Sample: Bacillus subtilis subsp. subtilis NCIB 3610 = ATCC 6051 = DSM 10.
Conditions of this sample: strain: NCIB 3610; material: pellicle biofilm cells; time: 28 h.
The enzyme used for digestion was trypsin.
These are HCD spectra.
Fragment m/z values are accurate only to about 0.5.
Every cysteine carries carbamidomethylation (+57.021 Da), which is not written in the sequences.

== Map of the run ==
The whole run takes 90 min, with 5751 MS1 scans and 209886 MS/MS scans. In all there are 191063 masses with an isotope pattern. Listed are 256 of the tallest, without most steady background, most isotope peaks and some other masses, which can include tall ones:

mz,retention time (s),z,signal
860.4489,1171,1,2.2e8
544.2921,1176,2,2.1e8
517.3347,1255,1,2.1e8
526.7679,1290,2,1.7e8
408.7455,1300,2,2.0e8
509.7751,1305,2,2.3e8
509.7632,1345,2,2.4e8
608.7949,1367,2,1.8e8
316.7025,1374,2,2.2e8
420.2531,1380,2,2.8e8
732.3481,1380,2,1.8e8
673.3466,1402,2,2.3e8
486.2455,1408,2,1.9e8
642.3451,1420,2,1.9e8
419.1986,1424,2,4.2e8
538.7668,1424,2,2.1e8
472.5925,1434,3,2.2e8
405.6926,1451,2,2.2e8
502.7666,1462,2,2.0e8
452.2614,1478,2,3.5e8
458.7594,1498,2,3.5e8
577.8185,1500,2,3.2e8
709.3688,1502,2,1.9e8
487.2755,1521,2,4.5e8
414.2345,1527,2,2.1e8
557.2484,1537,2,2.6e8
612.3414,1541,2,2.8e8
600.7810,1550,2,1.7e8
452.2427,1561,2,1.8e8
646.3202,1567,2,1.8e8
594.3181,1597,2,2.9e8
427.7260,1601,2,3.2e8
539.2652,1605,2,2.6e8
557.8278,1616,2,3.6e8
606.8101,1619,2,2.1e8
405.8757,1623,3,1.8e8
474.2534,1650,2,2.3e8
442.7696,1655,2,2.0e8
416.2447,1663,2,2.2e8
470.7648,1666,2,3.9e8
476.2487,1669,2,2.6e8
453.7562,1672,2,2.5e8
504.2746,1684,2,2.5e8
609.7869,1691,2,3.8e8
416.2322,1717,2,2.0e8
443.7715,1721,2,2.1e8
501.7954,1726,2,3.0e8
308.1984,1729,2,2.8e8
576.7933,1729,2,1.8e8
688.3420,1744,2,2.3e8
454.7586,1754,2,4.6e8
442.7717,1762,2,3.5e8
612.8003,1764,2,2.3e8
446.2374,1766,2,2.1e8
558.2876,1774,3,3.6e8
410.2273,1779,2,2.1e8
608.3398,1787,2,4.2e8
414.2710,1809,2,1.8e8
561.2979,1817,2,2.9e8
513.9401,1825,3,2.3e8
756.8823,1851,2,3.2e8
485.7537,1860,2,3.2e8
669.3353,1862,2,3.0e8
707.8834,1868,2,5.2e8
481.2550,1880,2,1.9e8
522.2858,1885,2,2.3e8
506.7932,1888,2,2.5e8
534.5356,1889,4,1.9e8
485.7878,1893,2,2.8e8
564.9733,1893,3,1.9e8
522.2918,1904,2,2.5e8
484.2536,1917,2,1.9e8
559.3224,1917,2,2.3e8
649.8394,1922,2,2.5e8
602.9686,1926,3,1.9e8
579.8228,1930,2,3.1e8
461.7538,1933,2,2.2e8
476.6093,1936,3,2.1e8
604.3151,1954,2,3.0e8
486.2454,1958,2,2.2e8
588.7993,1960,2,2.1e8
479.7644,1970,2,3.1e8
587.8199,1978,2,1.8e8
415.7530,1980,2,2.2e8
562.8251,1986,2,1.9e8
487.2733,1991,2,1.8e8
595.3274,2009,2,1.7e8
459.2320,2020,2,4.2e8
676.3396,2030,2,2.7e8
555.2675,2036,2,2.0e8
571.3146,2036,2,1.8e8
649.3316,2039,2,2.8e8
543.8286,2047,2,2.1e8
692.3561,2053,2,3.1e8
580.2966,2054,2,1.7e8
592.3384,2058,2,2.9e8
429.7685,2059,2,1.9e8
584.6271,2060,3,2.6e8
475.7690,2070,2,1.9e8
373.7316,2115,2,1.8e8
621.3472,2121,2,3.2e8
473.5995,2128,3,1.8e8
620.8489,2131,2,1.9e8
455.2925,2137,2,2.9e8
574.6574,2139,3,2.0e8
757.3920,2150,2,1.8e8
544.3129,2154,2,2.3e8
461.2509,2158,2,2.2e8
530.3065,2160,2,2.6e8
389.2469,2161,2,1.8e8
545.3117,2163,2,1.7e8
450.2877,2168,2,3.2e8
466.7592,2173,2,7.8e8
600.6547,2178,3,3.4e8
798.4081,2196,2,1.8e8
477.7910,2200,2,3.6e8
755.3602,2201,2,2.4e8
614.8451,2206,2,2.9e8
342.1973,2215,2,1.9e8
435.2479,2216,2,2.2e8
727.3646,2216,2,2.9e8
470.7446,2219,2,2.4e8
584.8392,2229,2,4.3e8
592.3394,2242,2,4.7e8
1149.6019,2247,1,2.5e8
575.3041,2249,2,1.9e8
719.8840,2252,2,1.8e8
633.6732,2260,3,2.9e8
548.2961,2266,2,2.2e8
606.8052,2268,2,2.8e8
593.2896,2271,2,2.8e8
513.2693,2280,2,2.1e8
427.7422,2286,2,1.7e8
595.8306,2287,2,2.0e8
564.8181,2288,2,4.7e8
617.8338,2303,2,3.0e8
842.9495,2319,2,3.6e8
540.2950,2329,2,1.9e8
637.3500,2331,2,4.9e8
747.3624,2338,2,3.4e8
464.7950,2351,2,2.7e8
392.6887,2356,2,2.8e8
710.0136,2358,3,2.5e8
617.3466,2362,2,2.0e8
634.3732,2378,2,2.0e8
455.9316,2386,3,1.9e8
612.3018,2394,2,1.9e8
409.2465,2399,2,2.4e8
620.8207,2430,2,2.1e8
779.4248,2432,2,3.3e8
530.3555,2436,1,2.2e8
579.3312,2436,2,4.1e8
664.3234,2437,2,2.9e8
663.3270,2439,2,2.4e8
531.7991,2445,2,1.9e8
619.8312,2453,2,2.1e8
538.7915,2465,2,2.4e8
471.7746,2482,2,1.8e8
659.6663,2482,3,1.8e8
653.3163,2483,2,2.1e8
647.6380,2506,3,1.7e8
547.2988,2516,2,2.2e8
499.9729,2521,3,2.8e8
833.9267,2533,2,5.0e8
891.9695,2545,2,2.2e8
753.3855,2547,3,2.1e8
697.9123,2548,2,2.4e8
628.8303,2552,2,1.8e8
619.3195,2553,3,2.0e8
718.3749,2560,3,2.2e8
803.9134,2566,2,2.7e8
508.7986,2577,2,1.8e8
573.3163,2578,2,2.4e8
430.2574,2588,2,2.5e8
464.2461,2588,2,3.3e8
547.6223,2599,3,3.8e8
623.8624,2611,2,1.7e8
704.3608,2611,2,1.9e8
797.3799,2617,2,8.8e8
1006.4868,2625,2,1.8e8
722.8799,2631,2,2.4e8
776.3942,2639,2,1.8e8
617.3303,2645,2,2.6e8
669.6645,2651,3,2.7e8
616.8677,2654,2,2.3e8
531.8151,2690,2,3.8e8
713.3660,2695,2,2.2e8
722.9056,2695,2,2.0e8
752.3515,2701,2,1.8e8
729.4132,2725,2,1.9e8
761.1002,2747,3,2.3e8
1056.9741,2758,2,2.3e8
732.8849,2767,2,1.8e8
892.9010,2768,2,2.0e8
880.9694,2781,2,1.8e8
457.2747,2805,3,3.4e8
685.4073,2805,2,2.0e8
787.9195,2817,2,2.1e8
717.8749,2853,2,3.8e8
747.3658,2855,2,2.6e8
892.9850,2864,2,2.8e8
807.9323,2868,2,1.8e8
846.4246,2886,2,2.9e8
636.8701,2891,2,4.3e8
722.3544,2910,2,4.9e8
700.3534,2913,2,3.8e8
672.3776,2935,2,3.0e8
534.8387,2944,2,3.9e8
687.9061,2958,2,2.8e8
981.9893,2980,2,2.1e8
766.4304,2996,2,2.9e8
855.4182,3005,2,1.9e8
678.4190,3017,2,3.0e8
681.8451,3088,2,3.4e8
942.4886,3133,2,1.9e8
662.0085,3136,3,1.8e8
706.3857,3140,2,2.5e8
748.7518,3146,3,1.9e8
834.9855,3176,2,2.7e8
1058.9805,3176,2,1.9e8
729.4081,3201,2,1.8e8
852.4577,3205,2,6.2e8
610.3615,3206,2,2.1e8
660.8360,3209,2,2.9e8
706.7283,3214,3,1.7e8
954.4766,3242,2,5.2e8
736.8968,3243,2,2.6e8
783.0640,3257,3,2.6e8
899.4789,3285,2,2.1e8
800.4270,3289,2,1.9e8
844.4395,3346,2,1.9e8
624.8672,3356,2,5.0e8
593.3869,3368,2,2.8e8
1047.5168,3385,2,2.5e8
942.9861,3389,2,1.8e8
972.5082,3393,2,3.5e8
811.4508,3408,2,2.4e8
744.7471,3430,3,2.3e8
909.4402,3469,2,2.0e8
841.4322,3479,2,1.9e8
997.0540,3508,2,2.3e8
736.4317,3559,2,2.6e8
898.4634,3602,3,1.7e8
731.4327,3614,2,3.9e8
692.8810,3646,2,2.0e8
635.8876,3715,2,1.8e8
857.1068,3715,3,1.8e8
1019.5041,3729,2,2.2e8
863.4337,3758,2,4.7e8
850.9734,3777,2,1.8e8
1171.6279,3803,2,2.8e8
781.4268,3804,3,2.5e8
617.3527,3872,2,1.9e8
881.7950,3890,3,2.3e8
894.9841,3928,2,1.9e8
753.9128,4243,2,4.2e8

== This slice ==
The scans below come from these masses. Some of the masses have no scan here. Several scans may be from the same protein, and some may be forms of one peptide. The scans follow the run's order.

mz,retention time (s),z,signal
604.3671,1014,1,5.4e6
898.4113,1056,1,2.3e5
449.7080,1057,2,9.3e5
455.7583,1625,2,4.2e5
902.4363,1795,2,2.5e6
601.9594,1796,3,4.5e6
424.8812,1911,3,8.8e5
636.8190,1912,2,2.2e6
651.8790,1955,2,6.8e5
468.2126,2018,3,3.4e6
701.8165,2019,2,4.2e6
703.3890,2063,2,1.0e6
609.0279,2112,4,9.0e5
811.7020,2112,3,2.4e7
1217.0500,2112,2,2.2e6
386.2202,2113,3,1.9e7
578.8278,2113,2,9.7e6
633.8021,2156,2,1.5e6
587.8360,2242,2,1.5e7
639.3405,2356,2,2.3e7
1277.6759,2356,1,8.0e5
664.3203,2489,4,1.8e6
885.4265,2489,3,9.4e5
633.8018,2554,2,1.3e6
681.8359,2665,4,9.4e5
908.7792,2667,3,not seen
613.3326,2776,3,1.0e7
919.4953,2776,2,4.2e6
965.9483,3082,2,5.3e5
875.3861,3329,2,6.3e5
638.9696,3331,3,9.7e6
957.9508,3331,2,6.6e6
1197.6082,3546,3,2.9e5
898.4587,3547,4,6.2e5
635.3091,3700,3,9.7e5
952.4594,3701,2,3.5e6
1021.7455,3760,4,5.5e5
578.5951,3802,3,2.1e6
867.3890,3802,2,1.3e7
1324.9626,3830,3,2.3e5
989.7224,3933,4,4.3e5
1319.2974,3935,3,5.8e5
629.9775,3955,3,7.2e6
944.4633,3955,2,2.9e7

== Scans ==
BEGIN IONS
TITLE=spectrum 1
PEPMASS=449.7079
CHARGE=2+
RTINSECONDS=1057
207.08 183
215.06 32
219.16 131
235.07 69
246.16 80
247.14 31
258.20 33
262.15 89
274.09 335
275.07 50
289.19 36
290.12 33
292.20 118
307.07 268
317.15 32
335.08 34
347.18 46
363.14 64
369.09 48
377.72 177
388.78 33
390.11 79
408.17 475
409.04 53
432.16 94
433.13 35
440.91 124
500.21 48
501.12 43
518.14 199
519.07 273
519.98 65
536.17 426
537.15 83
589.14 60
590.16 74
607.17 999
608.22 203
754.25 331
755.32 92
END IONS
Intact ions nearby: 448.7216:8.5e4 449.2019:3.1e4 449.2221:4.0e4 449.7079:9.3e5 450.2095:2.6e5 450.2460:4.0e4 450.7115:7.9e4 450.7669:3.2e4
Fragment ions:
307.07	y2+
408.17	y3+
536.17	y4+
607.17	y5+
754.25	y6+
377.72	y6++
292.20	b3+
363.14	b4+
390.11	y3-H2O+
518.14	y4-H2O+
519.07	y4-NH3+
589.14	y5-H2O+
590.16	y5-NH3+
274.09	b3-H2O+
335.08	a4+
440.91	parent-H2O++
409.04	y3+ 13C
519.98	y4-NH3+ 13C
537.15	y4+ 13C
608.22	y5+ 13C
755.32	y6+ 13C
Candidates: {"GSFAQTCK": 0.99}
From: Antilisterial bacteriocin subtilosin biosynthesis protein AlbA (albA, P71011)

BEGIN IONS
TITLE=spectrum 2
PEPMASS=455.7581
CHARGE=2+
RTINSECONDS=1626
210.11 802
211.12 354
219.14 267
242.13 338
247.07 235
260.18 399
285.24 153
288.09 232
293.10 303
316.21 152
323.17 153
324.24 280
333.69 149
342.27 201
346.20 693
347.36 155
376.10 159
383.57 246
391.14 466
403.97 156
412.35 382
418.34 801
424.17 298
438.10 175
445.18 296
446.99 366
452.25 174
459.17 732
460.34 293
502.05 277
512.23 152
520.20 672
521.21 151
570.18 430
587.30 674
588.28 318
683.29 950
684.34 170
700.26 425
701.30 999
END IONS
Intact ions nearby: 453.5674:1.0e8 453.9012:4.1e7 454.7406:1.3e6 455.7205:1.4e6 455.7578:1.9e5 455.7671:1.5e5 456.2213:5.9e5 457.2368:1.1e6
Fragment ions:
346.20	y3+
459.17	y4+
587.30	y5+
700.26	y6+
324.24	b3+
452.25	b4+
446.99	parent-H2O++
460.34	y4+ 13C
588.28	y5+ 13C
Candidates: {"[Gln->pyro-Glu]-QVIQLGNR": 0.95}
From: Antilisterial bacteriocin subtilosin biosynthesis protein AlbA (albA, P71011)

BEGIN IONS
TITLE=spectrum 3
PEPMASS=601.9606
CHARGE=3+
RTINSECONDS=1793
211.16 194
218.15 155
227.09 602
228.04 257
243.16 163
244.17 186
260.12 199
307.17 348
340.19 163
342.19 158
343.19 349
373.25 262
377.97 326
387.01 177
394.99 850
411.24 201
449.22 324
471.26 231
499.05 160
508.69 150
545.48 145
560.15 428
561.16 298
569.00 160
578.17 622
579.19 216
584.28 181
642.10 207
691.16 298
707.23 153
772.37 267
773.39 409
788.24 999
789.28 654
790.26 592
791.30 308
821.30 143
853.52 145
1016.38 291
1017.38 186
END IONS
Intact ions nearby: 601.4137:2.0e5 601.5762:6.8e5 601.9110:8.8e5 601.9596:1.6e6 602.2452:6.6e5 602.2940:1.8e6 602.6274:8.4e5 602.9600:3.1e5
Fragment ions:
307.17	y2+
377.97	y3+
449.22	y4+
578.17	y5+
691.16	y6+
788.24	y7+
471.26	b5+
1016.38	b10+
508.69	b10++
584.28	b6-H2O+
772.37	b8-H2O+
579.19	y5+ 13C
789.28	y7+ 13C
1017.38	b10+ 13C
Candidates: {"KAGVDMTSPEPIEAACK": 0.99}
From: Oligopeptidase PepF (pepF, O31605)

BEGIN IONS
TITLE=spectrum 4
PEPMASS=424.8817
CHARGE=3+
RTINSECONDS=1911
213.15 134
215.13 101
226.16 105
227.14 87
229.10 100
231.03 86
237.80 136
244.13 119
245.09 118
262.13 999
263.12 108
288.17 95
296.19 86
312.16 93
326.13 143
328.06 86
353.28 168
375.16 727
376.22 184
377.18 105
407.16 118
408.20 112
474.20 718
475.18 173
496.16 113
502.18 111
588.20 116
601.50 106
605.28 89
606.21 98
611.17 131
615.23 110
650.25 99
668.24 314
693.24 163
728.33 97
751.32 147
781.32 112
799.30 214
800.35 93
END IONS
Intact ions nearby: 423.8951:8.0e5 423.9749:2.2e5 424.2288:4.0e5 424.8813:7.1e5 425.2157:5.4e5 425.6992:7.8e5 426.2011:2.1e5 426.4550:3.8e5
Fragment ions:
262.13	y2+
375.16	y3+
474.20	y4+
237.80	y4++
605.28	y5+
496.16	b4+
611.17	b5+
668.24	b6+
799.30	b7+
650.25	b6-H2O+
781.32	b7-H2O+
376.22	y3+ 13C
475.18	y4+ 13C
800.35	b7+ 13C
Candidates: {"KYFGDGMVIDK": 0.99}
From: Oligopeptidase PepF (pepF, O31605)

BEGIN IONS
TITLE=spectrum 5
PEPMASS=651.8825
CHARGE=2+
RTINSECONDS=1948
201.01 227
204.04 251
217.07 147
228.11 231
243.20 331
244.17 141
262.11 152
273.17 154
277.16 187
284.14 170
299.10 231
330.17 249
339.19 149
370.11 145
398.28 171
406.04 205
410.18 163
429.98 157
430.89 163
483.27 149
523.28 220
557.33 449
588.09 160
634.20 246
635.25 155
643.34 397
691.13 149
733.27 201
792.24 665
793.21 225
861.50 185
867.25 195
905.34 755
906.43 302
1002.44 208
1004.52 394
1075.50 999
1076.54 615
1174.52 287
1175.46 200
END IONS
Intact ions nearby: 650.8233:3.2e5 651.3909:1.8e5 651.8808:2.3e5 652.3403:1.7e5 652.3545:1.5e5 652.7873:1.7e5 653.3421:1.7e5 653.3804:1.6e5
Fragment ions:
691.13	y6+
792.24	y7+
905.34	y8+
1004.52	y9+
1075.50	y10+
1174.52	y11+
588.09	y11++
228.11	b2+
299.10	b3+
398.28	b4+
370.11	a4+
483.27	a5+
793.21	y7+ 13C
906.43	y8+ 13C
1076.54	y10+ 13C
1175.46	y11+ 13C
Candidates: {"KVAVLTNGTLMR": 0.99}
From: Antilisterial bacteriocin subtilosin biosynthesis protein AlbA (albA, P71011)

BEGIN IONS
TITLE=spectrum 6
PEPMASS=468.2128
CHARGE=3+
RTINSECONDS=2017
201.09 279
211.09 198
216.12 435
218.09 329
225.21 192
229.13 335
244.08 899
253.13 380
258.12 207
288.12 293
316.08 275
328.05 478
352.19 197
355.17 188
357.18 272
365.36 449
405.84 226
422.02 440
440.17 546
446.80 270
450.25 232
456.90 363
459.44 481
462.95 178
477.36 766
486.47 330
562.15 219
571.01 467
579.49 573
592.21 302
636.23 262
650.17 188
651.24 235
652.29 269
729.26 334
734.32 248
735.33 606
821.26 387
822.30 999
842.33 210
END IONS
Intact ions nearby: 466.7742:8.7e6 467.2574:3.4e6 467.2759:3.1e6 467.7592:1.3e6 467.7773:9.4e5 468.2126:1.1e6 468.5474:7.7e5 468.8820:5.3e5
Fragment ions:
477.36	y4+
592.21	y5+
729.26	y6+
365.36	y6++
244.08	y6+++
842.33	y7+
422.02	y7++
486.47	y8++
579.49	y9++
258.12	y2-NH3+
218.09	a2+
Candidates: {"NMWEIHDMAQK": 0.99}
From: Antilisterial bacteriocin subtilosin biosynthesis protein AlbA (albA, P71011)

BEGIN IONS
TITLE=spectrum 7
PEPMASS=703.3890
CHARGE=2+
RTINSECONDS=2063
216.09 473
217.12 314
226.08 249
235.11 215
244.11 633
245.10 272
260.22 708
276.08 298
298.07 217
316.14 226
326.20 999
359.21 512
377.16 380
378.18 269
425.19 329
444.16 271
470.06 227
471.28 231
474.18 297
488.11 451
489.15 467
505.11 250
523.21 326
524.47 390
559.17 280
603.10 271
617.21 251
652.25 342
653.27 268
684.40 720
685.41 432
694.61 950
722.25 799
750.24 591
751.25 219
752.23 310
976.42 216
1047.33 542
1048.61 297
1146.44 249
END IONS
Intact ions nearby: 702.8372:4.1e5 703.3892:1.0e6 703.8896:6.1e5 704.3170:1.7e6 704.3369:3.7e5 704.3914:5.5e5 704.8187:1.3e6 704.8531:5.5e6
Fragment ions:
260.22	y2+
359.21	y3+
474.18	y4+
684.40	y6+
488.11	y8++
559.17	b6+
722.25	b7+
1047.33	b10+
1146.44	b11+
316.14	a4+
694.61	parent-H2O++
Candidates: {"KAGSSQYPIDVLK": 0.99}
From: Oligopeptidase PepF (pepF, O31605)

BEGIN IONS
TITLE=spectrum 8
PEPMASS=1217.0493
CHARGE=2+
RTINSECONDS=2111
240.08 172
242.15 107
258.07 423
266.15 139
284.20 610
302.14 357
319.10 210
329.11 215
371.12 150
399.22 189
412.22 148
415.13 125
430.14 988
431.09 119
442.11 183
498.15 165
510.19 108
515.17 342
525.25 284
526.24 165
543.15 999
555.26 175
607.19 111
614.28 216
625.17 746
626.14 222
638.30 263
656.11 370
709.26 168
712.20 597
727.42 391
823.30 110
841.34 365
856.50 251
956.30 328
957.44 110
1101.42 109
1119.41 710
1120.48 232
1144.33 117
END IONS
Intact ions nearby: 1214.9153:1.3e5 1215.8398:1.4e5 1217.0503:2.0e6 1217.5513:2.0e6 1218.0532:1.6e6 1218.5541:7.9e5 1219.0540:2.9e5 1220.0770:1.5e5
Fragment ions:
284.20	y2+
399.22	y3+
625.17	y5+
712.20	y6+
841.34	y7+
956.30	y8+
1119.41	y9+
302.14	b3+
430.14	b4+
543.15	b5+
656.11	b6+
727.42	b7+
856.50	b8+
266.15	y2-H2O+
510.19	y4-H2O+
607.19	y5-H2O+
823.30	y7-H2O+
1101.42	y9-H2O+
412.22	b4-H2O+
525.25	b5-H2O+
638.30	b6-H2O+
709.26	b7-H2O+
515.17	a5+
1144.33	b10+ or b20++
431.09	b4+ 13C
626.14	y5+ 13C
957.44	y8+ 13C
1120.48	y9+ 13C
Candidates: {"TAEQILAEQCAVYDESPEDHK": 0.99}
From: Antilisterial bacteriocin subtilosin biosynthesis protein AlbA (albA, P71011)

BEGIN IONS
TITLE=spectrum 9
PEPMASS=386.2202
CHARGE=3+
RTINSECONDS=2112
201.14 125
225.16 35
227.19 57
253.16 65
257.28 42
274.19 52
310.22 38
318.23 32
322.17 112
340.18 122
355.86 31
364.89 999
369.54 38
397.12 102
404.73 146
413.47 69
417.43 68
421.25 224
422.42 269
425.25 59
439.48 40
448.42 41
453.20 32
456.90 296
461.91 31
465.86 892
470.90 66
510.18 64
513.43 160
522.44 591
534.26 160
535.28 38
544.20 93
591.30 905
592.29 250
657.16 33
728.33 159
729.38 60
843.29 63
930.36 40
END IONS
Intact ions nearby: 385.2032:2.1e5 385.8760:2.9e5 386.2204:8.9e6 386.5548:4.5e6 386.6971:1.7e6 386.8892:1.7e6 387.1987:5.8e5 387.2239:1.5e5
Fragment ions:
274.19	y2+
421.25	y3+
534.26	y4+
591.30	y5+
728.33	y6+
364.89	y6++
843.29	y7+
422.42	y7++
930.36	y8+
465.86	y8++
522.44	y9++
227.19	b2+
456.90	y8-H2O++
513.43	y9-H2O++
535.28	y4+ 13C
592.29	y5+ 13C
729.38	y6+ 13C
Candidates: {"LLSDHGIFVR": 0.99}
From: Antilisterial bacteriocin subtilosin biosynthesis protein AlbA (albA, P71011)

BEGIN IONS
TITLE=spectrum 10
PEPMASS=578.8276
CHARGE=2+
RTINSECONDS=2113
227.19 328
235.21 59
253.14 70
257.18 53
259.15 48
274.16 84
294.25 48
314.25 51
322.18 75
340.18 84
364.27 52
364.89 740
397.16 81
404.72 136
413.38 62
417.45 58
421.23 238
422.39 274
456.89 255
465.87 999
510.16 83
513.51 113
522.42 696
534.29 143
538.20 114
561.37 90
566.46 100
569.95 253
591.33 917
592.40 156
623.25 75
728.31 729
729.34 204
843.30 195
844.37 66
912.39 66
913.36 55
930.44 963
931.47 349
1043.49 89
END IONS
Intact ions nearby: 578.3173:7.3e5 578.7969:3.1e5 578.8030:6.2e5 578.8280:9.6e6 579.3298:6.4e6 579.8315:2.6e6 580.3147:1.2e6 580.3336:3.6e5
Same neutral mass as scan 9, at another charge and at about the same time. Recurring here: scan 9's y5+, y6+, y6++, y7+, y7++, y8+, y8++ and y9++.
Fragment ions:
274.16	y2+
421.23	y3+
534.29	y4+
591.33	y5+
728.31	y6+
364.89	y6++
843.30	y7+
422.39	y7++
930.44	y8+
465.87	y8++
1043.49	y9+
522.42	y9++
227.19	b2+
314.25	b3+
623.25	b6+
257.18	y2-NH3+
413.38	y7-H2O++
912.39	y8-H2O+
456.89	y8-H2O++
569.95	parent-H2O++
592.40	y5+ 13C
729.34	y6+ 13C
844.37	y7+ 13C
931.47	y8+ 13C
Candidates: {"LLSDHGIFVR": 0.99}
From: Antilisterial bacteriocin subtilosin biosynthesis protein AlbA (albA, P71011)

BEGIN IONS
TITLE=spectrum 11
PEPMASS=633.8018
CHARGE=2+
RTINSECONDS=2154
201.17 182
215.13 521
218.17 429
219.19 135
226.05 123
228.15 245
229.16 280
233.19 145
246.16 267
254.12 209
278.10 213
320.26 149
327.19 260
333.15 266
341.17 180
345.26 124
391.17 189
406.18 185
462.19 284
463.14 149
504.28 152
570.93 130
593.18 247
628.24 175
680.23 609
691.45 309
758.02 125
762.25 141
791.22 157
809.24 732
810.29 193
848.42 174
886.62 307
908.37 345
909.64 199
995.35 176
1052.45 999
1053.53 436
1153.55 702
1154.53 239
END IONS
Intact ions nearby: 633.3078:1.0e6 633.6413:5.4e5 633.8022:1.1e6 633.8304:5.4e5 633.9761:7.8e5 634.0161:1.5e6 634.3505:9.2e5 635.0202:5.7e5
Fragment ions:
278.10	y2+
391.17	y3+
504.28	y4+
762.25	y6+
909.64	y7+
1153.55	y9+
229.16	b2+
201.17	a2+
848.42	a7+
1154.53	y9+ 13C
Candidates: {"LDEM[Oxidation]EELLMK": 0.90}
From: Oligopeptidase PepF (pepF, O31605)

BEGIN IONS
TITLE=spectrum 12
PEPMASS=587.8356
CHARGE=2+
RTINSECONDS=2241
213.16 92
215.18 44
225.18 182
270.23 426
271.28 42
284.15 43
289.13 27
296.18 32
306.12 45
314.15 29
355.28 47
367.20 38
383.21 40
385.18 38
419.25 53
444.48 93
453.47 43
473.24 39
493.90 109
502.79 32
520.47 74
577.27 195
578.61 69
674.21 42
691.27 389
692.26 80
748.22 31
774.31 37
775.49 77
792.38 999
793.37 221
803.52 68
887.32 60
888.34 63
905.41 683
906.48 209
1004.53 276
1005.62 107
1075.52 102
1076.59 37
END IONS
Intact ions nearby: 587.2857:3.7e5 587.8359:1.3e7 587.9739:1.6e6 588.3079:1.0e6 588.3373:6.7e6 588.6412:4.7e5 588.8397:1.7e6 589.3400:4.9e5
Relative to scan 5, this peptide measures about 128.09 Da lighter. The peaks in common include scan 5's y6+, y7+, y8+, y9+ and y10+. Shifted by that mass: scan 5's b4+ to 270.23 (b3+ here).
Fragment ions:
306.12	y2+
419.25	y3+
577.27	y5+
691.27	y6+
792.38	y7+
905.41	y8+
453.47	y8++
1004.53	y9+
502.79	y9++
1075.52	y10+
270.23	b3+
383.21	b4+
674.21	y6-NH3+
774.31	y7-H2O+
888.34	y8-NH3+
444.48	y8-H2O++
493.90	y9-H2O++
355.28	a4+
692.26	y6+ 13C
793.37	y7+ 13C
906.48	y8+ 13C
1005.62	y9+ 13C
1076.59	y10+ 13C
Candidates: {"VAVLTNGTLMR": 0.99}
From: Antilisterial bacteriocin subtilosin biosynthesis protein AlbA (albA, P71011)

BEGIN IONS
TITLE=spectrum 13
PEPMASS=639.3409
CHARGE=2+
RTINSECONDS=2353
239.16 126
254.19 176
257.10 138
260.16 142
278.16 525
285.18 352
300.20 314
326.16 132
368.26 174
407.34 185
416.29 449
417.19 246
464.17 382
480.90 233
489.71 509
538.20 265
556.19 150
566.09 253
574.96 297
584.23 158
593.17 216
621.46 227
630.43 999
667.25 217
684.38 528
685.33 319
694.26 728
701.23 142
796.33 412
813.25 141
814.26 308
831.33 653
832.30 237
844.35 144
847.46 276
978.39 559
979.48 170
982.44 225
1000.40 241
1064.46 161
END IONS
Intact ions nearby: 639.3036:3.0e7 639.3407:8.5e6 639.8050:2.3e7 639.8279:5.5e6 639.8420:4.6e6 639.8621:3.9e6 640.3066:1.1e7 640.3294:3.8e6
Fragment ions:
260.16	y2+
684.38	y6+
847.46	y7+
285.18	b4-H2O+
1000.40	b10-H2O+
630.43	parent-H2O++
Candidates: {"AGSSQYPIDVLK": 0.90}
From: Oligopeptidase PepF (pepF, O31605)

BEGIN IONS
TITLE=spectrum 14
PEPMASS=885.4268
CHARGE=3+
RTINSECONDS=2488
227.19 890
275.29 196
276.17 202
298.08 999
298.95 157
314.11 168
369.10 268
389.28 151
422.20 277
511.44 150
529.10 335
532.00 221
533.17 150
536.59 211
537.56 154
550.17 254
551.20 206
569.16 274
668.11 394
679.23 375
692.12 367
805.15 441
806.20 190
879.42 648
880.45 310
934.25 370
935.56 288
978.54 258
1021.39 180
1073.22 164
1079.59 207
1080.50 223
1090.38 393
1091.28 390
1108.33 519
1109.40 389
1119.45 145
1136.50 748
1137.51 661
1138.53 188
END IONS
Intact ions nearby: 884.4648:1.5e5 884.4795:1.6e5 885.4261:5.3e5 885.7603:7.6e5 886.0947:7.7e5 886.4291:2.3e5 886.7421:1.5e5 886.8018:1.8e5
Fragment ions:
422.20	y3+
550.17	y4+
679.23	y5+
879.42	y7+
978.54	y8+
1079.59	y9+
1136.50	y10+
369.10	b3+
529.10	b4+
692.12	b5+
805.15	b6+
934.25	b7+
1021.39	b8+
511.44	b8++
1108.33	b9+
668.11	b11++
1119.45	y10-NH3+
806.20	b6+ 13C
880.45	y7+ 13C
1109.40	b9+ 13C
1137.51	y10+ 13C
Candidates: {"CAHCYLESSPEALGTVSIEQFKK": 0.99}
From: Antilisterial bacteriocin subtilosin biosynthesis protein AlbA (albA, P71011)

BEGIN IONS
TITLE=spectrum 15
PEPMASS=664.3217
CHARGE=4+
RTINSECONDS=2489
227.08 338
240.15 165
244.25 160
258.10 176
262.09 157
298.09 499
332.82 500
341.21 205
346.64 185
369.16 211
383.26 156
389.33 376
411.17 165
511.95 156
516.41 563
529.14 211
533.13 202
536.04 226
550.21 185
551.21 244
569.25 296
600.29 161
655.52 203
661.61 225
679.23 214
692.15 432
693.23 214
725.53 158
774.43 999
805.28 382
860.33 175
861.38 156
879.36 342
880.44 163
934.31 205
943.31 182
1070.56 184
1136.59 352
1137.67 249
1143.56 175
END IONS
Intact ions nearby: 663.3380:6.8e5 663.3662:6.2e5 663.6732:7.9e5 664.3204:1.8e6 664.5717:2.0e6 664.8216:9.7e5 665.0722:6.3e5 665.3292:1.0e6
Same neutral mass as scan 14, at another charge and at about the same time. Recurring here: scan 14's b4+, b5+, b6+, b7+, y4+, y5+, y7+ and y10+.
Fragment ions:
550.21	y4+
679.23	y5+
879.36	y7+
1136.59	y10+
725.53	y13++
516.41	y14+++
1143.56	y20++
369.16	b3+
529.14	b4+
692.15	b5+
346.64	b5++
805.28	b6+
934.31	b7+
258.10	y2-NH3+
693.23	b5+ 13C
880.44	y7+ 13C
1137.67	y10+ 13C
Candidates: {"CAHCYLESSPEALGTVSIEQFKK": 0.99}
From: Antilisterial bacteriocin subtilosin biosynthesis protein AlbA (albA, P71011)

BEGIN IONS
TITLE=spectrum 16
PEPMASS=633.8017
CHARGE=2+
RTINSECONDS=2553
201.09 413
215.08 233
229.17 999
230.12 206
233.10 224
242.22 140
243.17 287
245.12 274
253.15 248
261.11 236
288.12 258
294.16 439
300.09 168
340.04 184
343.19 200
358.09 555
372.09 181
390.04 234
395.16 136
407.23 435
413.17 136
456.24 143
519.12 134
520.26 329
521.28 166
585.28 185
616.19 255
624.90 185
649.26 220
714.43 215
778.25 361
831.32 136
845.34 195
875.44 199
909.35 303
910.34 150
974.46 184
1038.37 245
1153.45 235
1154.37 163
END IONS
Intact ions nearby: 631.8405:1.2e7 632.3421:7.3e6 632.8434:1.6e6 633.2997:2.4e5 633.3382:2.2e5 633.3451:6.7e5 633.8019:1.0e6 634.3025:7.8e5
Same precursor as scan 11, but 7 min later. A modification may sit on another residue here, which would move the fragments between the two sites. Recurring here: that scan's b2+, y7+ and y9+.
Fragment ions:
294.16	y2+
407.23	y3+
520.26	y4+
649.26	y5+
778.25	y6+
909.35	y7+
1038.37	y8+
1153.45	y9+
229.17	b2+
358.09	b3+
340.04	b3-H2O+
201.09	a2+
624.90	parent-H2O++
910.34	y7+ 13C
1154.37	y9+ 13C
Candidates: {"LDEMEELLM[Oxidation]K": 0.99}
From: Oligopeptidase PepF (pepF, O31605)

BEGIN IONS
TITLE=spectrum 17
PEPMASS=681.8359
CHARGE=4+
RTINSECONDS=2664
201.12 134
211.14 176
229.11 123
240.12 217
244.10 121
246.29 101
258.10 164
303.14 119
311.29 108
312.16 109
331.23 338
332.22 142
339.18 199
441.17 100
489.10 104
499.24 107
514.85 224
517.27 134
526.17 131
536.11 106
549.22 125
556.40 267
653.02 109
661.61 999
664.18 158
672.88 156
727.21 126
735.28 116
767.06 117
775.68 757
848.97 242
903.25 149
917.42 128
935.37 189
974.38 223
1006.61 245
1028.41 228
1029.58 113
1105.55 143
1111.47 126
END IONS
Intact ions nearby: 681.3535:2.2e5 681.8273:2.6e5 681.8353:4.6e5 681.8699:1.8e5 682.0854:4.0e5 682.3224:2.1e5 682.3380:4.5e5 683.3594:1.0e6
Fragment ions:
312.16	y2+
526.17	y4+
903.25	y7+
974.38	y8+
1111.47	y9+
556.40	y9++
661.61	y11++
775.68	y13++
517.27	y13+++
848.97	y14++
1028.41	b10+
514.85	b10++
536.11	b5-H2O+
1029.58	b10+ 13C
Candidates: {"HTITTSGSNEFPMPLHATFELTHR": 0.90}
From: Antilisterial bacteriocin subtilosin biosynthesis protein AlbA (albA, P71011)

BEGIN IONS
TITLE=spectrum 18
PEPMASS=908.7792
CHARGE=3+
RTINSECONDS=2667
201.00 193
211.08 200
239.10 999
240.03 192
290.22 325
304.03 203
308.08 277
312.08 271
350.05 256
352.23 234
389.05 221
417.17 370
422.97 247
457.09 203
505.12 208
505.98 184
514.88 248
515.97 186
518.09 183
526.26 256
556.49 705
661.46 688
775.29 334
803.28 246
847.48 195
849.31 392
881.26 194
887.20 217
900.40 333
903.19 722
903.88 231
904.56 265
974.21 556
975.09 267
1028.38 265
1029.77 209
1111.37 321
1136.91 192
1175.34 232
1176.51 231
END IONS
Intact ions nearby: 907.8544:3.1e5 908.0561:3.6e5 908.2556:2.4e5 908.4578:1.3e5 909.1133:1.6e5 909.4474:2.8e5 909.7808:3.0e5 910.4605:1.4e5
Same neutral mass as scan 17, in a different charge state and at about the same time. Shared peaks include scan 17's y2+, y4+, y8+, y9+, y9++, y11++, y13++ and y14++.
Fragment ions:
312.08	y2+
526.26	y4+
974.21	y8+
1111.37	y9+
556.49	y9++
661.46	y11++
775.29	y13++
849.31	y14++
1136.91	y20++
239.10	b2+
352.23	b3+
350.05	b7++
1028.38	b10+
514.88	b10++
1175.34	b11+
904.56	y15-H2O++
881.26	b9-H2O+
211.08	a2+
975.09	y8+ 13C
Candidates: {"HTITTSGSNEFPMPLHATFELTHR": 0.99}
From: Antilisterial bacteriocin subtilosin biosynthesis protein AlbA (albA, P71011)

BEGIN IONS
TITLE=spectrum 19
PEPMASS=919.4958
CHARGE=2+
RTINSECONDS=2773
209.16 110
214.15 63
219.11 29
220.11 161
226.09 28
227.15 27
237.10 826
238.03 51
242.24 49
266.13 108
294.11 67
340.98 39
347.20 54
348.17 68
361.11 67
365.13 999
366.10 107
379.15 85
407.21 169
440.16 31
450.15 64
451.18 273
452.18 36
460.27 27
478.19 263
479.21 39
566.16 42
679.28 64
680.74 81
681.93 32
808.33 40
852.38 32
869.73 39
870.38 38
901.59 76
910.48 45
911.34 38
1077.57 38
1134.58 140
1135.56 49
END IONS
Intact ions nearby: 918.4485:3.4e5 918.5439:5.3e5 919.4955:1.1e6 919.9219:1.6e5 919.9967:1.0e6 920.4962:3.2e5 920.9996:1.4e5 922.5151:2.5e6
Fragment ions:
451.18	y3+
566.16	y4+
679.28	y5+
808.33	y6+
1077.57	y9+
1134.58	y10+
680.74	y12++
237.10	b2+
365.13	b3+
478.19	b4+
219.11	b2-H2O+
220.11	b2-NH3+
347.20	b3-H2O+
348.17	b3-NH3+
460.27	b4-H2O+
209.16	a2+
910.48	parent-H2O++
366.10	b3+ 13C
452.18	y3+ 13C
479.21	b4+ 13C
1135.56	y10+ 13C
Candidates: {"VHQLPEGGVLEIDYLR": 0.99}
From: Antilisterial bacteriocin subtilosin biosynthesis protein AlbA (albA, P71011)

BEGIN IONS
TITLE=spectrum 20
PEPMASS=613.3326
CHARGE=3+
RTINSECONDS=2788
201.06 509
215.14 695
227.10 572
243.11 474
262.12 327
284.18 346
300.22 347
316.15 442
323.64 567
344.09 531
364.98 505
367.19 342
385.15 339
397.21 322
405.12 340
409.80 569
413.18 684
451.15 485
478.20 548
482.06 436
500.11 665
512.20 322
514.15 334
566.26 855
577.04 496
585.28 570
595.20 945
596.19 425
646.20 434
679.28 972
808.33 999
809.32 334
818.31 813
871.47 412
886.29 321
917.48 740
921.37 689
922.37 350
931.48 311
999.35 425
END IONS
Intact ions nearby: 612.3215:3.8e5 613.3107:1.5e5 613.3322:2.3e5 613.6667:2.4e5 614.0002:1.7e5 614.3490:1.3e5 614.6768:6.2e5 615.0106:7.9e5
The same neutral mass as scan 19, in a different charge state and at about the same time. Recurring here: that scan's b4+, y3+, y4+, y5+ and y6+.
Fragment ions:
451.15	y3+
566.26	y4+
679.28	y5+
808.33	y6+
921.37	y7+
478.20	b4+
818.31	b8+
409.80	b8++
917.48	b9+
809.32	y6+ 13C
922.37	y7+ 13C
Candidates: {"VHQLPEGGVLEIDYLR": 0.99}
From: Antilisterial bacteriocin subtilosin biosynthesis protein AlbA (albA, P71011)

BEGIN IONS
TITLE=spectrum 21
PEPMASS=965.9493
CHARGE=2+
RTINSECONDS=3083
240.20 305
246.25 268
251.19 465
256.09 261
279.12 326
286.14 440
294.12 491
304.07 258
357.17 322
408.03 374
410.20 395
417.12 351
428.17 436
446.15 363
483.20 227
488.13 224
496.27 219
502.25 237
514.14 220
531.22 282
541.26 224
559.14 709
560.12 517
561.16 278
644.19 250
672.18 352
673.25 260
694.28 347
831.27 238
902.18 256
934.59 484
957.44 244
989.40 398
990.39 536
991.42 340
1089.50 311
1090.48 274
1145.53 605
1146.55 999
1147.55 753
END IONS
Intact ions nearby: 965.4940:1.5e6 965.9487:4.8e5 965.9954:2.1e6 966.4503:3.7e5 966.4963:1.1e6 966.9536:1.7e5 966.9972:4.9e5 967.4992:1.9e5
Fragment ions:
294.12	y2+
279.12	b2+
408.03	b3+
502.25	y4-H2O+
251.19	a2+
Candidates: {"MFEEKLDEMEELLM[Oxidation]K": 0.60}
From: Oligopeptidase PepF (pepF, O31605), if the peptide is right

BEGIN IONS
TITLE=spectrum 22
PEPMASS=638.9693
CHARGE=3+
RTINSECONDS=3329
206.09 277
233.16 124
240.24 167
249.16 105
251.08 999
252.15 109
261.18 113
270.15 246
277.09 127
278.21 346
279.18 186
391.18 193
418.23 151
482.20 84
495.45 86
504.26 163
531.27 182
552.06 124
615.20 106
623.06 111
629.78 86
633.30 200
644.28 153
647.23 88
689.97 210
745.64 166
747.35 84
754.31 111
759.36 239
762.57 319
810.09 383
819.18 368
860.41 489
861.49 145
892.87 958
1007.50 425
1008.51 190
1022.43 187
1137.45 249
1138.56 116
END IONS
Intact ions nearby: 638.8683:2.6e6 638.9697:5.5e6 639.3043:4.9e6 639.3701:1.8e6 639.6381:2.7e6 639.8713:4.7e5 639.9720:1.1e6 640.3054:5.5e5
Against scan 11, this peptide measures about 648.30 Da heavier. The peaks in common include scan 11's y2+, y3+ and y4+.
Fragment ions:
278.21	y2+
391.18	y3+
504.26	y4+
633.30	y5+
1137.45	y9+
689.97	y11++
892.87	y14++
647.23	b5-H2O+
251.08	a2+
762.57	b12++ or y6+
819.18	y13++ or b13++
1022.43	y8+ or b8+
1138.56	y9+ 13C
Candidates: {"MFEEKLDEMEELLMK": 0.99}
From: Oligopeptidase PepF (pepF, O31605)

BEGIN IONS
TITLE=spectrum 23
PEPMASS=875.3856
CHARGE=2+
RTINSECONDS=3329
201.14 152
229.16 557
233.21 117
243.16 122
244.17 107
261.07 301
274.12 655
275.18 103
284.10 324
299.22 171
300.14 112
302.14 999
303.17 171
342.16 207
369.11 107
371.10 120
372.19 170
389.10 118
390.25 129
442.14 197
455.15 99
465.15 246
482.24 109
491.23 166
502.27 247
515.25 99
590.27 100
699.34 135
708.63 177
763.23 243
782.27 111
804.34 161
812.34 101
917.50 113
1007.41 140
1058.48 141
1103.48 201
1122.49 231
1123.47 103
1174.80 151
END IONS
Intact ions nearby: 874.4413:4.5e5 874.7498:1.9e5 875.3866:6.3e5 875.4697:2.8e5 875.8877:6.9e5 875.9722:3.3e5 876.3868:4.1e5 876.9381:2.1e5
Fragment ions:
261.07	y2+
389.10	y3+
502.27	y4+
763.23	y6+
1007.41	y8+
1122.49	y9+
302.14	b2+
465.15	b3+
243.16	y2-H2O+
371.10	y3-H2O+
372.19	y3-NH3+
284.10	b2-H2O+
274.12	a2+
1123.47	y9+ 13C
Candidates: {"DWYYDMLNM[Oxidation]LQNK": 0.90, "DWYYDM[Oxidation]LNMLQNK": 0.05}
From: Antilisterial bacteriocin subtilosin biosynthesis protein AlbA (albA, P71011)

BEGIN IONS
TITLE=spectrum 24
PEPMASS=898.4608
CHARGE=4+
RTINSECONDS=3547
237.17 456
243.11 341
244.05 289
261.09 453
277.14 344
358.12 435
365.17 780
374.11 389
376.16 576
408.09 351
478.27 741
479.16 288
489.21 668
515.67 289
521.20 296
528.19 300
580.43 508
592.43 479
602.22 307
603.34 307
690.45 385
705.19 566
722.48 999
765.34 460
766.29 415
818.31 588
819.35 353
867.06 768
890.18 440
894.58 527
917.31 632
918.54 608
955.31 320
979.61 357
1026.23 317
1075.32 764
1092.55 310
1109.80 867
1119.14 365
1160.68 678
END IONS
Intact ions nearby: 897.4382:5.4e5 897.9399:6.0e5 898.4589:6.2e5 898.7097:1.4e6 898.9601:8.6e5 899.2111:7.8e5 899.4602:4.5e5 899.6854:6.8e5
Compared with scan 19, the neutral mass is about 1752.84 Da heavier. Shared peaks include that scan's b2+, b3+ and b4+.
Fragment ions:
261.09	y2+
374.11	y3+
489.21	y4+
602.22	y5+
765.34	y6+
521.20	y8++
722.48	y12++
1119.14	y29+++
237.17	b2+
365.17	b3+
478.27	b4+
818.31	b8+
515.67	b10++
580.43	b11++
243.11	y2-H2O+
479.16	b4+ 13C
819.35	b8+ 13C
Candidates: {"VHQLPEGGVLEIDYLRDNVSISDFEYLDLNK": 0.99}
From: Antilisterial bacteriocin subtilosin biosynthesis protein AlbA (albA, P71011)

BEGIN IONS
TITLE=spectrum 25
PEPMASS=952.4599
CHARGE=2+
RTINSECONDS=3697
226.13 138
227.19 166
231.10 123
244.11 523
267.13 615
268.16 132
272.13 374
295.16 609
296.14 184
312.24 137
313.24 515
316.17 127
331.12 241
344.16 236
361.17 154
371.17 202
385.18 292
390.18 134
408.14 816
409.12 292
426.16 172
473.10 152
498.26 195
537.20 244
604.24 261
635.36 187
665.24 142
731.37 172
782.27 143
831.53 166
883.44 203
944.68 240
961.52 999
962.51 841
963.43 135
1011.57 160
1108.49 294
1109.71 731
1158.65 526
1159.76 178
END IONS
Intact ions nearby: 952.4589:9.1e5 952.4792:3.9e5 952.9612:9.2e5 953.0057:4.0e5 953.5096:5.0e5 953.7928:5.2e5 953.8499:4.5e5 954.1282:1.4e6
Fragment ions:
361.17	y3+
604.24	y5+
961.52	y8+
1108.49	y9+
295.16	b2+
408.14	b3+
537.20	b4+
665.24	b5+
344.16	y3-NH3+
473.10	y4-NH3+
390.18	b3-H2O+
267.13	a2+
409.12	b3+ 13C
Candidates: {"M[Oxidation]FIEQMFPFINESVR": 0.99}
From: Antilisterial bacteriocin subtilosin biosynthesis protein AlbA (albA, P71011)

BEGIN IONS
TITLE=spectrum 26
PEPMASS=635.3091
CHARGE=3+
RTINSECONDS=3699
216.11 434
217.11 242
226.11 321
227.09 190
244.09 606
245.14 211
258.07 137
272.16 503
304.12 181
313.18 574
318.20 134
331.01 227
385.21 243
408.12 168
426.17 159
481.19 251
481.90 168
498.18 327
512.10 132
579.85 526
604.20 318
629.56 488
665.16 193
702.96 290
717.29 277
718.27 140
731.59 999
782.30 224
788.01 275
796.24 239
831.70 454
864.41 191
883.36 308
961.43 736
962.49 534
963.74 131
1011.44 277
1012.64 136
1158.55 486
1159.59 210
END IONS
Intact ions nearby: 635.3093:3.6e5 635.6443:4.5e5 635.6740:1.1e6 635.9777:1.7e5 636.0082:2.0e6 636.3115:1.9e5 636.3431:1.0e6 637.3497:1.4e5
The same neutral mass as scan 25, at another charge and at about the same time. Recurring here: that scan's b3+, b5+, y5+ and y8+.
Fragment ions:
604.20	y5+
717.29	y6+
864.41	y7+
961.43	y8+
481.19	y8++
408.12	b3+
665.16	b5+
796.24	b6+
629.56	parent-H2O+++
718.27	y6+ 13C
962.49	y8+ 13C
Candidates: {"M[Oxidation]FIEQMFPFINESVR": 0.90, "MFIEQM[Oxidation]FPFINESVR": 0.10}
From: Antilisterial bacteriocin subtilosin biosynthesis protein AlbA (albA, P71011)

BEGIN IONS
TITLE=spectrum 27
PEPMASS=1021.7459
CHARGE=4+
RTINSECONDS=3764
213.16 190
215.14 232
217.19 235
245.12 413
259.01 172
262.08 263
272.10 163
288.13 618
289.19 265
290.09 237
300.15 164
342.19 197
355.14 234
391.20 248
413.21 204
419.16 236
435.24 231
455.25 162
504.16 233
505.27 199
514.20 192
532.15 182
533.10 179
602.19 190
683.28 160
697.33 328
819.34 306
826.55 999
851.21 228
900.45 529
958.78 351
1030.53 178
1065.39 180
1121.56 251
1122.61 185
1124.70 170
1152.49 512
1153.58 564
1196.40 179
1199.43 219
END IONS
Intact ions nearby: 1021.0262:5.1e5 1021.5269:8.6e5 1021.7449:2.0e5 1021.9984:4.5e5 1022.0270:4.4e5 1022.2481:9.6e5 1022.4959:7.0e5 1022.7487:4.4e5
Fragment ions:
435.24	y3+
697.33	y5+
851.21	y14++
900.45	y15++
1030.53	y17++
1152.49	y20++
288.13	b3+
419.16	b4+
532.15	b5+
514.20	b5-H2O+
391.20	a4+
504.16	a5+
Candidates: {"TADMLFDNGVLTCEITGGEIFVHPNANEILDYVCKK": 0.90}
From: Antilisterial bacteriocin subtilosin biosynthesis protein AlbA (albA, P71011)

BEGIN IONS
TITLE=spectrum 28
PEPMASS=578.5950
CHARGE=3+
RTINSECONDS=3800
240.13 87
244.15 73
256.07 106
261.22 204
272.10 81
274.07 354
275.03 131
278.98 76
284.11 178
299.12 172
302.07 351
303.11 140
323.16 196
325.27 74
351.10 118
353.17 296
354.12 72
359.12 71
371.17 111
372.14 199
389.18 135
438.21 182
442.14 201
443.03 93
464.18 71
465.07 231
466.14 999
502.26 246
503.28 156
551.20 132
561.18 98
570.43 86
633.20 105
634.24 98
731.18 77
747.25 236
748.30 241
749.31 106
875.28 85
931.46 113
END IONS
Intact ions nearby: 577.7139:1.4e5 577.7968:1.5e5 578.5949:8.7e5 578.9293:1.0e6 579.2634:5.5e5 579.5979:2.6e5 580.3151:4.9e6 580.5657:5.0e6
Compared with scan 23, the neutral mass is about 15.99 Da lighter. Recurring here: scan 23's b2+, b3+, y2+, y3+ and y4+. Moved by the same mass: that scan's y6+ to 747.25.
Fragment ions:
261.22	y2+
389.18	y3+
502.26	y4+
633.20	y5+
747.25	y6+
302.07	b2+
465.07	b3+
551.20	b8++
244.15	y2-NH3+
371.17	y3-H2O+
284.11	b2-H2O+
274.07	a2+
372.14	y3-NH3+ or b5++
Candidates: {"DWYYDMLNMLQNK": 0.99}
From: Antilisterial bacteriocin subtilosin biosynthesis protein AlbA (albA, P71011)

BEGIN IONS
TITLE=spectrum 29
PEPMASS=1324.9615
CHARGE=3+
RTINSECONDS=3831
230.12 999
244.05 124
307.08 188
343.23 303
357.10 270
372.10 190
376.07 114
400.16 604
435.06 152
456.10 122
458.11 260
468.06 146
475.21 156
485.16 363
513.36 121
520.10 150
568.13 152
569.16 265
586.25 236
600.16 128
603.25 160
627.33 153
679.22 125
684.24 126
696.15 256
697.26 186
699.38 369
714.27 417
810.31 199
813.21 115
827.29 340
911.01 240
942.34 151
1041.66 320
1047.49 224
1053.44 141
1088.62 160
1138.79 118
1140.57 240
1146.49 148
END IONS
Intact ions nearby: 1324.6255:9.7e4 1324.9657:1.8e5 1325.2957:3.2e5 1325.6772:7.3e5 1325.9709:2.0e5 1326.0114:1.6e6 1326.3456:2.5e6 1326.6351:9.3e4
Fragment ions:
307.08	y2+
569.16	y4+
684.24	y5+
1138.79	y20++
435.06	b4+
810.31	b7+
Candidates: {"TADM[Oxidation]LFDNGVLTCEITGGEIFVHPNANEILDYVCK at M+1": 0.45}
From: Antilisterial bacteriocin subtilosin biosynthesis protein AlbA (albA, P71011), if the peptide is right

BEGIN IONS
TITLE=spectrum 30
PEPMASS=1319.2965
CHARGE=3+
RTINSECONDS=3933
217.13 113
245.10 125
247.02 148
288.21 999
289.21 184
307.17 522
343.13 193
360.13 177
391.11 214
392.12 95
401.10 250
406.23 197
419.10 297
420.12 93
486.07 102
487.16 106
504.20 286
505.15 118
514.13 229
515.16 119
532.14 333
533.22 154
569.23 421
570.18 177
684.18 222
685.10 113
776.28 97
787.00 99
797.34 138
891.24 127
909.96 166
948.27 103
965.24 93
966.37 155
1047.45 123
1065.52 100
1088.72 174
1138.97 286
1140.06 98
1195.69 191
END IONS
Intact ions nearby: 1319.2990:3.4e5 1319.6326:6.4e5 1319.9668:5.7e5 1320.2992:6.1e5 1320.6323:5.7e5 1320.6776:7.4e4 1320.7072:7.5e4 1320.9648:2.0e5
Compared with scan 27, this peptide measures about 128.09 Da lighter. The peaks in common include that scan's b3+, b4+ and b5+. Moved by the same mass, divided by the ion's charge: scan 27's y3+ to 307.17 (y2+ here), y5+ to 569.23 (y4+ here), y14++ to 787.00 (y13++ here), y17++ to 966.37 (y16++ here).
Fragment ions:
307.17	y2+
406.23	y3+
569.23	y4+
684.18	y5+
797.34	y6+
787.00	y13++
909.96	y15++
966.37	y16++
1138.97	y20++
288.21	b3+
419.10	b4+
532.14	b5+
965.24	b9+
401.10	b4-H2O+
514.13	b5-H2O+
776.28	b7-H2O+
1047.45	b10-NH3+
391.11	a4+
504.20	a5+
948.27	b9-NH3+ or b18++
420.12	b4+ 13C
533.22	b5+ 13C
570.18	y4+ 13C
685.10	y5+ 13C
Candidates: {"TADMLFDNGVLTCEITGGEIFVHPNANEILDYVCK": 0.90}
From: Antilisterial bacteriocin subtilosin biosynthesis protein AlbA (albA, P71011)

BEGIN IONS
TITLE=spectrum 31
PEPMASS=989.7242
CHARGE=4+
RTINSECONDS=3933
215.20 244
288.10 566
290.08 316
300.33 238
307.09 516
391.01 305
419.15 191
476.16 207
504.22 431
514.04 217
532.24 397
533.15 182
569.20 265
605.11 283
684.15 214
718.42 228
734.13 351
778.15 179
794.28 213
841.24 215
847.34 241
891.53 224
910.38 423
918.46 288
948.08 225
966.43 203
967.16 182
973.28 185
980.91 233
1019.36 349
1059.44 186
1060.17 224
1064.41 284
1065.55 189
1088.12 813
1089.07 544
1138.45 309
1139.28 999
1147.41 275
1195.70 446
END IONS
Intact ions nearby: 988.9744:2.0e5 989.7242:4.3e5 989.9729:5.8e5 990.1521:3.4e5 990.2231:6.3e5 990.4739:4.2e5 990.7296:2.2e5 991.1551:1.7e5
Same neutral mass as scan 30, at another charge and at about the same time. Shared peaks include that scan's b3+, b4+, b5+, y2+, y4+, y5+ and y16++.
Fragment ions:
307.09	y2+
569.20	y4+
684.15	y5+
910.38	y7+
718.42	y12++
966.43	y16++
1059.44	y18++
1088.12	y19++
1138.45	y20++
288.10	b3+
419.15	b4+
532.24	b5+
794.28	b7+
1064.41	b10+
891.53	b16++
290.08	y2-NH3+
504.22	a5+
533.15	b5+ 13C
1065.55	b10+ 13C
Candidates: {"TADMLFDNGVLTCEITGGEIFVHPNANEILDYVCK": 0.90}
From: Antilisterial bacteriocin subtilosin biosynthesis protein AlbA (albA, P71011)

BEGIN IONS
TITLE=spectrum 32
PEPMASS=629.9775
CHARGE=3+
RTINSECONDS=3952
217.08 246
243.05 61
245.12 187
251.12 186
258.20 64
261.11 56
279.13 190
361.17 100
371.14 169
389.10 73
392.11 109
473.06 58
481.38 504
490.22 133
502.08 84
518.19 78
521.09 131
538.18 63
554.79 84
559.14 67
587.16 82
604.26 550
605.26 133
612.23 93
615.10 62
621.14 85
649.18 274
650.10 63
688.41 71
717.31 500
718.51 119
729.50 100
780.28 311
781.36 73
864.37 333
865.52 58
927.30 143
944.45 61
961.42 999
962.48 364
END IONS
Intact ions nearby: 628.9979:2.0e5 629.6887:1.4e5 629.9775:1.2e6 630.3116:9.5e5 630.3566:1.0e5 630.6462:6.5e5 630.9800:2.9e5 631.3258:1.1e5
Relative to scan 25, the neutral mass is about 15.99 Da lighter. Shared peaks include that scan's y3+, y5+ and y8+. Shifted by that mass: that scan's b2+ to 279.13, b3+ to 392.11, b4+ to 521.09, b5+ to 649.18.
Fragment ions:
361.17	y3+
490.22	y4+
604.26	y5+
717.31	y6+
864.37	y7+
961.42	y8+
481.38	y8++
554.79	y9++
279.13	b2+
392.11	b3+
521.09	b4+
649.18	b5+
780.28	b6+
927.30	b7+
473.06	y4-NH3+
587.16	y5-NH3+
944.45	y8-NH3+
251.12	a2+
605.26	y5+ 13C
650.10	b5+ 13C
781.36	b6+ 13C
865.52	y7+ 13C
962.48	y8+ 13C
Candidates: {"MFIEQMFPFINESVR": 0.99}
From: Antilisterial bacteriocin subtilosin biosynthesis protein AlbA (albA, P71011)

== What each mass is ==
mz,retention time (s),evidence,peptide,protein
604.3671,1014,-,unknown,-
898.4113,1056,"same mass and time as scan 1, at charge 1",GSFAQTCK,albA
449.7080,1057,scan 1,GSFAQTCK,albA
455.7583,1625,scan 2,[Gln->pyro-Glu]-QVIQLGNR,albA
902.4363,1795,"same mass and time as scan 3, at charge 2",KAGVDMTSPEPIEAACK,pepF
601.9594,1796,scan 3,KAGVDMTSPEPIEAACK,pepF
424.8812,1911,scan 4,KYFGDGMVIDK,pepF
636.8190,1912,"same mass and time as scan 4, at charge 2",KYFGDGMVIDK,pepF
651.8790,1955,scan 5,KVAVLTNGTLMR,albA
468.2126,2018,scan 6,NMWEIHDMAQK,albA
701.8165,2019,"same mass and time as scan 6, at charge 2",NMWEIHDMAQK,albA
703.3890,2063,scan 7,KAGSSQYPIDVLK,pepF
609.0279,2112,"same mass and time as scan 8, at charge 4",TAEQILAEQCAVYDESPEDHK,albA
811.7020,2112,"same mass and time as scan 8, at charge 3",TAEQILAEQCAVYDESPEDHK,albA
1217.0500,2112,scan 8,TAEQILAEQCAVYDESPEDHK,albA
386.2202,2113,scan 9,LLSDHGIFVR,albA
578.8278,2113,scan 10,LLSDHGIFVR,albA
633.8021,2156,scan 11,LDEM[Oxidation]EELLMK,pepF
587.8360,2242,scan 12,VAVLTNGTLMR,albA
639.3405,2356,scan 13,AGSSQYPIDVLK,pepF
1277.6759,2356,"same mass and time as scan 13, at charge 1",AGSSQYPIDVLK,pepF
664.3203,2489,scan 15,CAHCYLESSPEALGTVSIEQFKK,albA
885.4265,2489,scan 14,CAHCYLESSPEALGTVSIEQFKK,albA
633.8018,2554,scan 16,LDEMEELLM[Oxidation]K,pepF
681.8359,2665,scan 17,HTITTSGSNEFPMPLHATFELTHR,albA
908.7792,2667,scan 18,HTITTSGSNEFPMPLHATFELTHR,albA
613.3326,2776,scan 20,VHQLPEGGVLEIDYLR,albA
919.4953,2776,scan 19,VHQLPEGGVLEIDYLR,albA
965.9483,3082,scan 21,MFEEKLDEMEELLM[Oxidation]K (uncertain),"pepF, if the peptide is right"
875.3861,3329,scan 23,DWYYDMLNM[Oxidation]LQNK (site uncertain),albA
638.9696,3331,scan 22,MFEEKLDEMEELLMK,pepF
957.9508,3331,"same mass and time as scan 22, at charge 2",MFEEKLDEMEELLMK,pepF
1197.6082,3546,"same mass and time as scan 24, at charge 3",VHQLPEGGVLEIDYLRDNVSISDFEYLDLNK,albA
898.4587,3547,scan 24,VHQLPEGGVLEIDYLRDNVSISDFEYLDLNK,albA
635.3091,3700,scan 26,M[Oxidation]FIEQMFPFINESVR (site uncertain),albA
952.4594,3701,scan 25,M[Oxidation]FIEQMFPFINESVR,albA
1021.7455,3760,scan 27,TADMLFDNGVLTCEITGGEIFVHPNANEILDYVCKK,albA
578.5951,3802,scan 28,DWYYDMLNMLQNK,albA
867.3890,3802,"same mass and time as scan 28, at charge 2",DWYYDMLNMLQNK,albA
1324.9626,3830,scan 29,TADM[Oxidation]LFDNGVLTCEITGGEIFVHPNANEILDYVCK at M+1 (only a guess),"albA, if the peptide is right"
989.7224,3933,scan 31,TADMLFDNGVLTCEITGGEIFVHPNANEILDYVCK,albA
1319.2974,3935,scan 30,TADMLFDNGVLTCEITGGEIFVHPNANEILDYVCK,albA
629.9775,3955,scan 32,MFIEQMFPFINESVR,albA
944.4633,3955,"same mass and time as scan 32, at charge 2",MFIEQMFPFINESVR,albA

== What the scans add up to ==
- Scans 1, 2, 5, 6, 8, 9, 10, 12, 14, 15, 17, 18, 19, 20, 23, 24, 25, 26, 27, 28, 30, 31 and 32: 15 peptides of Antilisterial bacteriocin subtilosin biosynthesis protein AlbA (albA, P71011). These scans cover residues 1-46, 60-101, 105-128, 133-191, 194-205, 241-248, 252-261 and 270-280 of its 448 residues. Scan 29 may belong here too.
- Scans 3, 4, 7, 11, 13, 16 and 22: 6 peptides of Oligopeptidase PepF (pepF, O31605). These scans cover residues 561-571 and 622-666 of its 670 residues. Scan 21 may belong here too.